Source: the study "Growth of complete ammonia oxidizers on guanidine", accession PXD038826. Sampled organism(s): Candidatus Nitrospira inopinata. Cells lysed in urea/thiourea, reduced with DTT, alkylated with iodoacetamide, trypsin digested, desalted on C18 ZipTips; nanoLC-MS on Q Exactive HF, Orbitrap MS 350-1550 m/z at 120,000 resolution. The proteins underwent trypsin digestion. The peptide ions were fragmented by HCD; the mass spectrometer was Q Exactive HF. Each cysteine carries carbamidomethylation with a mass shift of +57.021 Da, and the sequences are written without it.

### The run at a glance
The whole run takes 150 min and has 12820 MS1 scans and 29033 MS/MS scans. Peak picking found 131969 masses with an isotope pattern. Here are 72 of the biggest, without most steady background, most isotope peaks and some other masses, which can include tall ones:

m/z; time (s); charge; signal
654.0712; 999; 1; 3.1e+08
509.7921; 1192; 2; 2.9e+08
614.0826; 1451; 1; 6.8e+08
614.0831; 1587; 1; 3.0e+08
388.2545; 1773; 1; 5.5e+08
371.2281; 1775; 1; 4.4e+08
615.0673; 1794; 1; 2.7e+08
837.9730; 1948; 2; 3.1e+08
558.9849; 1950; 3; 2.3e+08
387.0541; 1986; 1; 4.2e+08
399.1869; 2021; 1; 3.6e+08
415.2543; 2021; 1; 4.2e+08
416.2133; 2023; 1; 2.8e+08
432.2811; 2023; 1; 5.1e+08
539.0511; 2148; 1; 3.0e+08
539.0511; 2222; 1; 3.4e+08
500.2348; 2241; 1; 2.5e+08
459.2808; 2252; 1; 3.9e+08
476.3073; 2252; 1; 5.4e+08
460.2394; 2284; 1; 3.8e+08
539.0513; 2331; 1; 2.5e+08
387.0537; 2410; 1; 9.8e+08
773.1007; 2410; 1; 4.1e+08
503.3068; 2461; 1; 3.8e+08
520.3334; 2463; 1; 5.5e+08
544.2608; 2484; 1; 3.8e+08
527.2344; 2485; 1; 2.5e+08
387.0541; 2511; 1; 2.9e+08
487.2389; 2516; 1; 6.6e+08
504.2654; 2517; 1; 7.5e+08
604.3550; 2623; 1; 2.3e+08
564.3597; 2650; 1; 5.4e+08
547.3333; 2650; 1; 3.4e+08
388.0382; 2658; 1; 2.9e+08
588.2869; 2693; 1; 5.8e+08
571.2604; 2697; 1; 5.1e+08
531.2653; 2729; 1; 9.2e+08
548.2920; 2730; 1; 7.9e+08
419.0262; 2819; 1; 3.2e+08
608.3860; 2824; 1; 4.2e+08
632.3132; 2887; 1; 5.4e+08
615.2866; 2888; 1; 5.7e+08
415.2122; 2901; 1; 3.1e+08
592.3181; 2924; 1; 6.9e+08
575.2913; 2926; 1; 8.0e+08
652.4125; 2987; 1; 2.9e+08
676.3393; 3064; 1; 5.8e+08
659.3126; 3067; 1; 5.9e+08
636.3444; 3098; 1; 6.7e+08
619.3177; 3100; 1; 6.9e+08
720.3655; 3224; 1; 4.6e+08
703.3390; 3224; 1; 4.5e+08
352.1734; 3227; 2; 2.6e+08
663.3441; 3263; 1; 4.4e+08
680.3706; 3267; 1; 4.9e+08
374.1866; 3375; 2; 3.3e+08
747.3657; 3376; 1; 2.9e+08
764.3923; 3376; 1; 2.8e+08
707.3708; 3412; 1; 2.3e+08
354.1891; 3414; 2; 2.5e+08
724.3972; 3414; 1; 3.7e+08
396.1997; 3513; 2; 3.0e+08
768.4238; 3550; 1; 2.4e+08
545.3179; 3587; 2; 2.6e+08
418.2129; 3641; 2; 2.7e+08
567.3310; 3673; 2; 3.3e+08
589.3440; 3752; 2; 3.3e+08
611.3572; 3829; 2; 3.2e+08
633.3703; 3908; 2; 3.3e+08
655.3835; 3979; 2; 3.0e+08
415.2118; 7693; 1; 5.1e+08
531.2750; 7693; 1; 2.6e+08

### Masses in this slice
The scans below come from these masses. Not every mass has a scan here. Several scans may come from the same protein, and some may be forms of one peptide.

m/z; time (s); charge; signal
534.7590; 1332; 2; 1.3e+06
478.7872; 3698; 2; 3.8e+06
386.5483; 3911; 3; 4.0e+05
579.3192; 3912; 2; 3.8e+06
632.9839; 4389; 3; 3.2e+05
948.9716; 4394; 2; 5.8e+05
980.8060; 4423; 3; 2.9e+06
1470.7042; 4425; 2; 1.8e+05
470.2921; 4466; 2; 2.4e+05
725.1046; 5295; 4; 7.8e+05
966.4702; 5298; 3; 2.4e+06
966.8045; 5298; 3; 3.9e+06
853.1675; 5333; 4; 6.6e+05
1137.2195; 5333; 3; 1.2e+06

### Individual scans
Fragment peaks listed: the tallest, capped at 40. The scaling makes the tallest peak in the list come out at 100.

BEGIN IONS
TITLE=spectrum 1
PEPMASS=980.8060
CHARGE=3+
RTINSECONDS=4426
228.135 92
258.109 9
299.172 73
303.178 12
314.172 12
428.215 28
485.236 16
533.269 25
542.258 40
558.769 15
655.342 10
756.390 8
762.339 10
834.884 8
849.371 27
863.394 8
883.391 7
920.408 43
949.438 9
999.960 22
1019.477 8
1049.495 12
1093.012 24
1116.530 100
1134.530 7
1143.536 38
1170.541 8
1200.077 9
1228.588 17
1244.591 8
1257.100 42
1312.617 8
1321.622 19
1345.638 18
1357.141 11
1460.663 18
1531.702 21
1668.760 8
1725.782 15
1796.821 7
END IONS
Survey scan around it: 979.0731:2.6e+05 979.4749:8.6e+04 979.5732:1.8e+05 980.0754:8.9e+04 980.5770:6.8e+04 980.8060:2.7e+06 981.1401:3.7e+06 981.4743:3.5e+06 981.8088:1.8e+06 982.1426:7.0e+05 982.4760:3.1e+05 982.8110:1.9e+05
Likeliest peptide: [Carbamyl]-ALAEGGLTSVTTAGHADTQPVASNDTEAGR
Certainty: 0.90
Annotated peaks:
b2 228.135
internal-AEG 258.109
b3 299.172
y3 303.178
internal-LAE 314.172
b4 428.215
b5 485.236
y5 533.269
b6 542.258
y11(2+) 558.769
b7 655.342
b8 756.390
y7 762.339
y16(2+) 834.884
y8 849.371
y17(2+) 863.394
y9 920.408
y19(2+) 949.438
y20(2+) 999.960
y10 1019.477
y21(2+) 1049.495
y22(2+) 1093.012
y11 1116.530
y23-H2O(2+) 1134.530
y23(2+) 1143.536
y24(2+) 1200.077
y25(2+) 1228.588
y12 1244.591
y26(2+) 1257.100
y27-H2O(2+) 1312.617
y27(2+) 1321.622
y13 1345.638
y28(2+) 1357.141
y14 1460.663
y15 1531.702
y16 1668.760
y17 1725.782
y18 1796.821

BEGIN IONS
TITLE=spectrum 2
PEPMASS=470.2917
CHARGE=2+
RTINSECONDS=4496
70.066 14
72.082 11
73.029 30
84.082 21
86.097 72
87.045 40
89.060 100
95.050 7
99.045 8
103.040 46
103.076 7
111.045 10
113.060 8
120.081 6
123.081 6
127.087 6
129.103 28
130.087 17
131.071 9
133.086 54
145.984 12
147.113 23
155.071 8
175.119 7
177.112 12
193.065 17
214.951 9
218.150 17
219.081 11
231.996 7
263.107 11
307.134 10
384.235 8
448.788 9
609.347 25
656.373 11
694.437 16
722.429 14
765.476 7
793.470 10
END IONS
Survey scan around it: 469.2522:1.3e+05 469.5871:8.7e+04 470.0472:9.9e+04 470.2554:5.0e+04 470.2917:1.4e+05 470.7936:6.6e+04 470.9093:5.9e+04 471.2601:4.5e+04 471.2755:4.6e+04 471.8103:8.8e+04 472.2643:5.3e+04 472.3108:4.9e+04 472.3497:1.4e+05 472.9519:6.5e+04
Likeliest peptide: [Carbamyl]-ALRPQIAK
Certainty: 0.70
Annotated peaks:
immonium P 70.066
immonium K-NH3 84.082
immonium L/I 86.097
y1-H2O 129.103
y1-NH3 130.087
y1 147.113
y2 218.150
b3 384.235
b5 609.347
a6 694.437
b6 722.429
a7 765.476
b7 793.470

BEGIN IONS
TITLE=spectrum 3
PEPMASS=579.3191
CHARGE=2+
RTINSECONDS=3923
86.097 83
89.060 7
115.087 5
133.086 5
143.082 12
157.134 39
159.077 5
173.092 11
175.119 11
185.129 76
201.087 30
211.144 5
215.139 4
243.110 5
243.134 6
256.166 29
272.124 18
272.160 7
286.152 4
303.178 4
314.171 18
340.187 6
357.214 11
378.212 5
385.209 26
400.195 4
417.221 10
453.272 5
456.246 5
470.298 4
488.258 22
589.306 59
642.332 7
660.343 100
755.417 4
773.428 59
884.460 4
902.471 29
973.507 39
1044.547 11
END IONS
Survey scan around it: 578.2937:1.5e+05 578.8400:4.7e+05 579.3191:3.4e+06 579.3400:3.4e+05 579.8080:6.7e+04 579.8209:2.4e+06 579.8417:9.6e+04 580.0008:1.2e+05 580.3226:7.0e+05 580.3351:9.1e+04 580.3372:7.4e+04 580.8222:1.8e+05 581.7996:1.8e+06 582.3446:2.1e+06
Likeliest peptide: LAAELATANQR
Certainty: 0.99
Annotated peaks:
immonium L/I 86.097
internal-AA-CO 115.087
internal-AA 143.082
a2 157.134
internal-AT 173.092
y1 175.119
b2 185.129
internal-AE 201.087
internal-EL-CO 215.139
internal-NQ 243.110
internal-EL 243.134
b3 256.166
internal-AAE 272.124
y2-NH3 286.152
y2 303.178
internal-AEL 314.171
a4 357.214
y7-H2O(2+) 378.212
b4 385.209
y3-NH3 400.195
y3 417.221
y4 488.258
y5 589.306
y6-H2O 642.332
y6 660.343
y7-H2O 755.417
y7 773.428
y8-H2O 884.460
y8 902.471
y9 973.507
y10 1044.547

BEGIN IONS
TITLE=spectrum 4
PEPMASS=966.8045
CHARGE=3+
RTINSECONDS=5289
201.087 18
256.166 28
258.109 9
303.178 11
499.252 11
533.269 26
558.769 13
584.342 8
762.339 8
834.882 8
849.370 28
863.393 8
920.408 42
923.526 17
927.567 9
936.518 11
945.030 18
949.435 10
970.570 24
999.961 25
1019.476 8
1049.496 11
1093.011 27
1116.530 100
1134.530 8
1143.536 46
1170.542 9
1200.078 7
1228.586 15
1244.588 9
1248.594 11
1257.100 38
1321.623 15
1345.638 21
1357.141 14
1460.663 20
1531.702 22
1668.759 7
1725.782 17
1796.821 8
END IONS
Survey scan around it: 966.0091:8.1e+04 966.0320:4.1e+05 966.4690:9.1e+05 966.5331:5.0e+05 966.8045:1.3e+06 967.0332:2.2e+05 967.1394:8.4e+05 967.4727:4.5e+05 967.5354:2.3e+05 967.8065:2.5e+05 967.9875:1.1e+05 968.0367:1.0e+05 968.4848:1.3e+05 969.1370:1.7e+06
Likeliest peptide: ALAEGGLTSVTTAGHADTQPVASNDTEAGR as its M+1 isotope
Certainty: 0.99
Annotated peaks:
internal-AE 201.087
b3 256.166
internal-AEG 258.109
y3 303.178
b6 499.252
y5 533.269
y11(2+) 558.769
y7 762.339
y16(2+) 834.882
y8 849.370
y17(2+) 863.393
y9 920.408
y19(2+) 949.435
y20(2+) 999.961
y10 1019.476
y21(2+) 1049.496
y22(2+) 1093.011
y11 1116.530
y23-H2O(2+) 1134.530
y23(2+) 1143.536
y24(2+) 1200.078
y25(2+) 1228.586
y12 1244.588
y26-NH3(2+) 1248.594
y26(2+) 1257.100
y27(2+) 1321.623
y13 1345.638
y28(2+) 1357.141
y14 1460.663
y15 1531.702
y16 1668.759
y17 1725.782
y18 1796.821

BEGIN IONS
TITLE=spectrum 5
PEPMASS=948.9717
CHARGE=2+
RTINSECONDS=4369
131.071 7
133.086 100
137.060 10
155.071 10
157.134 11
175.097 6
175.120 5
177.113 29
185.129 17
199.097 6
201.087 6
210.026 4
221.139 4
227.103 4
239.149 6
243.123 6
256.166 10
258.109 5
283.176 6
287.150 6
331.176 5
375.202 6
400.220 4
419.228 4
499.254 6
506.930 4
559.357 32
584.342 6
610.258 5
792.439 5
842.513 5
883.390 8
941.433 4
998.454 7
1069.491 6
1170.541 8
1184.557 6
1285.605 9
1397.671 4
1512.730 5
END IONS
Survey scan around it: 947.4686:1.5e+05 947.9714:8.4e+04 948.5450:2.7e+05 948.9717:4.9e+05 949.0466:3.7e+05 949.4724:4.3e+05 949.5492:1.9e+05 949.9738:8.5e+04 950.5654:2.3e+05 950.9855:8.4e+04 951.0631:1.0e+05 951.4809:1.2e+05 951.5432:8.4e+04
Likeliest peptide: ALAEGGLTSVTTAGHADTQP
Certainty: 0.90
Annotated peaks:
a2 157.134
b2 185.129
y2-NH3 227.103
b3 256.166
b6 499.254
y10 998.454
y12 1184.557
y13 1285.605
y16 1512.730

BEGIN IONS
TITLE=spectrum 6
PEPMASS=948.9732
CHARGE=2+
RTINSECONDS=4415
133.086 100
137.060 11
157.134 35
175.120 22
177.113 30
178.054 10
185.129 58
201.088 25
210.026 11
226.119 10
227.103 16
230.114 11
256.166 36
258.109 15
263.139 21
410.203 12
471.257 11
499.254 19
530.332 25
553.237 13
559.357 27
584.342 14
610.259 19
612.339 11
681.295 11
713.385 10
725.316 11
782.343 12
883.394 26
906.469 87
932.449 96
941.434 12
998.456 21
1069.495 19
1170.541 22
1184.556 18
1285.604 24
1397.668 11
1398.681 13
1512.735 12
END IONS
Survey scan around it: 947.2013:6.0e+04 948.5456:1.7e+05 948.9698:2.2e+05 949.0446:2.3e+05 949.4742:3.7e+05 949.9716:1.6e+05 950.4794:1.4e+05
Same precursor as scan 5. The peaks in common include scan 5's b2, b3, b6, y10, y12, y13 and y16.
Likeliest peptide: ALAEGGLTSVTTAGHADTQP
Certainty: 0.90
Annotated peaks:
a2 157.134
b2 185.129
y2-H2O 226.119
y2-NH3 227.103
internal-TAG 230.114
b3 256.166
internal-AEG 258.109
a6 471.257
b6 499.254
a7 584.342
b7 612.339
b8 713.385
y10 998.456
y12 1184.556
y13 1285.604
y14 1398.681
y16 1512.735

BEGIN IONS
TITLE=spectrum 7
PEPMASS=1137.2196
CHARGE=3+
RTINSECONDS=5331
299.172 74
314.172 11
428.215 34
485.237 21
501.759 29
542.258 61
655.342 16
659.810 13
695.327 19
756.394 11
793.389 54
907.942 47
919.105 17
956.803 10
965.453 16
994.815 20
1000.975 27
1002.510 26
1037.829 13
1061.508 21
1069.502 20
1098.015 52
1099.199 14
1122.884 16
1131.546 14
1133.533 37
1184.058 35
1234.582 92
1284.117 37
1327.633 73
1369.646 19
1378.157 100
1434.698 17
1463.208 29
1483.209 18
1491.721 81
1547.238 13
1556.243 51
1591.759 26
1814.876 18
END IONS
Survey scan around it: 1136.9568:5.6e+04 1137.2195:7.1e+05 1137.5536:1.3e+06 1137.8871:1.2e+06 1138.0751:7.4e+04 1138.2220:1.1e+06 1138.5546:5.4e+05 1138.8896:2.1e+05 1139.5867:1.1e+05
Compared with scan 1, this peptide measures about 469.24 Da heavier. The peaks in common include that scan's b3, b4, b5, b6, b7 and b8. Shifted by that mass, divided by the ion's charge: that scan's y5 to 1002.510 (y9 here), y11(2+) to 793.389 (y15(2+) here), y13 to 1814.876 (y17 here), y16(2+) to 1069.502 (y20(2+) here), y17(2+) to 1098.015 (y21(2+) here).
Likeliest peptide: [Carbamyl]-ALAEGGLTSVTTAGHADTQPVASNDTEAGRAQNR
Certainty: 0.90
Annotated peaks:
b3 299.172
y5-NH3(2+) 314.172
b4 428.215
b5 485.237
y9(2+) 501.759
b6 542.258
b7 655.342
y12(2+) 659.810
y13(2+) 695.327
b8 756.394
y15(2+) 793.389
y17(2+) 907.942
y18(2+) 965.453
y19(2+) 1000.975
y9 1002.510
y31(3+) 1037.829
y32(3+) 1061.508
y20(2+) 1069.502
y21(2+) 1098.015
y33(3+) 1099.199
precursor-NH3(3+) 1131.546
y22(2+) 1133.533
y23(2+) 1184.058
y24(2+) 1234.582
y25(2+) 1284.117
y26(2+) 1327.633
y27-NH3(2+) 1369.646
y27(2+) 1378.157
y28(2+) 1434.698
y29(2+) 1463.208
y30-NH3(2+) 1483.209
y30(2+) 1491.721
y31-H2O(2+) 1547.238
y31(2+) 1556.243
y32(2+) 1591.759
y17 1814.876

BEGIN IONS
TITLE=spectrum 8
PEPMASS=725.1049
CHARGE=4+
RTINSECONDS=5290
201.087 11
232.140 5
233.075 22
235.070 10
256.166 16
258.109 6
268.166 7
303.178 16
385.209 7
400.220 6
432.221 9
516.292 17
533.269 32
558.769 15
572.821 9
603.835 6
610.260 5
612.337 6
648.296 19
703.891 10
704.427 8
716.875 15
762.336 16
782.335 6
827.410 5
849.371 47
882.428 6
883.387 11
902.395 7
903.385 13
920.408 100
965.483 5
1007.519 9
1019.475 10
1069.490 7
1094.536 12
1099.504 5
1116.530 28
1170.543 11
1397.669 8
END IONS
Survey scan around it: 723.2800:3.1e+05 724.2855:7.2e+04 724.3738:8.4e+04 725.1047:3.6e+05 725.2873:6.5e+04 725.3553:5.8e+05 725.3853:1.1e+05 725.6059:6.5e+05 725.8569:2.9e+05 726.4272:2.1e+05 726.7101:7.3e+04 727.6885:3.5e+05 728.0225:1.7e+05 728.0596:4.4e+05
Compared with scan 1, the neutral mass is about 43.01 Da lighter. The peaks in common include scan 1's y3, y5, y7, y8, y9, y10, y11 and y11(2+). Moved by the same mass: scan 1's b3 to 256.166, b4 to 385.209, b7 to 612.337.
Likeliest peptide: ALAEGGLTSVTTAGHADTQPVASNDTEAGR
Certainty: 0.90
Annotated peaks:
internal-AE 201.087
y2 232.140
b3 256.166
internal-AEG 258.109
internal-PVA 268.166
y3 303.178
b4 385.209
y4 432.221
y5 533.269
y11(2+) 558.769
b7 612.337
y6 648.296
y7 762.336
b18(2+) 827.410
y8 849.371
b19-H2O(2+) 882.428
y9-H2O 902.395
y9-NH3 903.385
y9 920.408
y10 1019.475
y11-NH3 1099.504
y11 1116.530

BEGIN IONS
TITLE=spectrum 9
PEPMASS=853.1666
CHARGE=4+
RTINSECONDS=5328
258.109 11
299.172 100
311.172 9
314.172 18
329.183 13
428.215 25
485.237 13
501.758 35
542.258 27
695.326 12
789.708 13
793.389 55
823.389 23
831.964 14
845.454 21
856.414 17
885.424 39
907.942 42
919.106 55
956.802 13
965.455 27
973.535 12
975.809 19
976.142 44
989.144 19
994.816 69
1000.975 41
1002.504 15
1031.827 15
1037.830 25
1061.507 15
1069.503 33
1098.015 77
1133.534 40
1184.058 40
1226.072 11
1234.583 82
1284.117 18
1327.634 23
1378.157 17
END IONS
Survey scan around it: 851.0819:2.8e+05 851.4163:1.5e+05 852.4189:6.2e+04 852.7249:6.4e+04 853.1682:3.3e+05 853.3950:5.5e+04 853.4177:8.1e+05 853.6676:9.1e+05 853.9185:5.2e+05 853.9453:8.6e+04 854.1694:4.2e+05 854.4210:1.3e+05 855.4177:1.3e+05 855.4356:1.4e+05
The same neutral mass as scan 7, at another charge and at about the same time. Recurring here: that scan's y22(2+), y23(2+), y24(2+), y25(2+), y26(2+), y27(2+), y31(3+) and y32(3+).
Likeliest peptide: [Carbamyl]-ALAEGGLTSVTTAGHADTQPVASNDTEAGRAQNR
Certainty: 0.85
Annotated peaks:
internal-AEG 258.109
b3 299.172
y5-NH3(2+) 314.172
internal-GGLT 329.183
b4 428.215
b5 485.237
y9(2+) 501.758
b6 542.258
y13(2+) 695.326
y23(3+) 789.708
y15(2+) 793.389
y24(3+) 823.389
y25(3+) 856.414
y26(3+) 885.424
y17(2+) 907.942
y27(3+) 919.106
y28(3+) 956.802
y18(2+) 965.455
y29(3+) 975.809
y29(3+) 13C 976.142
y30(3+) 994.816
y19(2+) 1000.975
y9 1002.504
y31(3+) 1037.830
y32(3+) 1061.507
y20(2+) 1069.503
y21(2+) 1098.015
y22(2+) 1133.534
y23(2+) 1184.058
y24-NH3(2+) 1226.072
y24(2+) 1234.583
y25(2+) 1284.117
y26(2+) 1327.634
y27(2+) 1378.157

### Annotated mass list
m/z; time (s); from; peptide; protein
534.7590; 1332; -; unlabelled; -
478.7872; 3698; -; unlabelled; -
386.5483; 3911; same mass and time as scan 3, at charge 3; LAAELATANQR; Putative Outer membrane protein, OmpA/MotB family (A0A0S4L0I5)
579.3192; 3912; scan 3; LAAELATANQR; Putative Outer membrane protein, OmpA/MotB family (A0A0S4L0I5)
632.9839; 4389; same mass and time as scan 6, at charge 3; ALAEGGLTSVTTAGHADTQP; Putative Outer membrane protein, OmpA/MotB family (A0A0S4L0I5)
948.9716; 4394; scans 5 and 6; ALAEGGLTSVTTAGHADTQP; Putative Outer membrane protein, OmpA/MotB family (A0A0S4L0I5)
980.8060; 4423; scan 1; [Carbamyl]-ALAEGGLTSVTTAGHADTQPVASNDTEAGR; Putative Outer membrane protein, OmpA/MotB family (A0A0S4L0I5)
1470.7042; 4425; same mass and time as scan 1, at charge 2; [Carbamyl]-ALAEGGLTSVTTAGHADTQPVASNDTEAGR; Putative Outer membrane protein, OmpA/MotB family (A0A0S4L0I5)
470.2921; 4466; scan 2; [Carbamyl]-ALRPQIAK (uncertain); Putative Outer membrane protein, OmpA/MotB family (A0A0S4L0I5), if the peptide is right
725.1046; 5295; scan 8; ALAEGGLTSVTTAGHADTQPVASNDTEAGR; Putative Outer membrane protein, OmpA/MotB family (A0A0S4L0I5)
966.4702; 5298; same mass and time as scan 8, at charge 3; ALAEGGLTSVTTAGHADTQPVASNDTEAGR; Putative Outer membrane protein, OmpA/MotB family (A0A0S4L0I5)
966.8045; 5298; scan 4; ALAEGGLTSVTTAGHADTQPVASNDTEAGR as its M+1 isotope; Putative Outer membrane protein, OmpA/MotB family (A0A0S4L0I5)
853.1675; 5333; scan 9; [Carbamyl]-ALAEGGLTSVTTAGHADTQPVASNDTEAGRAQNR; Putative Outer membrane protein, OmpA/MotB family (A0A0S4L0I5)
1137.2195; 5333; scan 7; [Carbamyl]-ALAEGGLTSVTTAGHADTQPVASNDTEAGRAQNR; Putative Outer membrane protein, OmpA/MotB family (A0A0S4L0I5)

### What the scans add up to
- Scans 1, 3, 4, 5, 6, 7, 8 and 9: 4 peptides of Putative Outer membrane protein, OmpA/MotB family (NITINOP_3176, A0A0S4L0I5, Candidatus Nitrospira). These scans cover residues 127-137 and 264-297 of its 304 residues. Scan 2 may belong here too.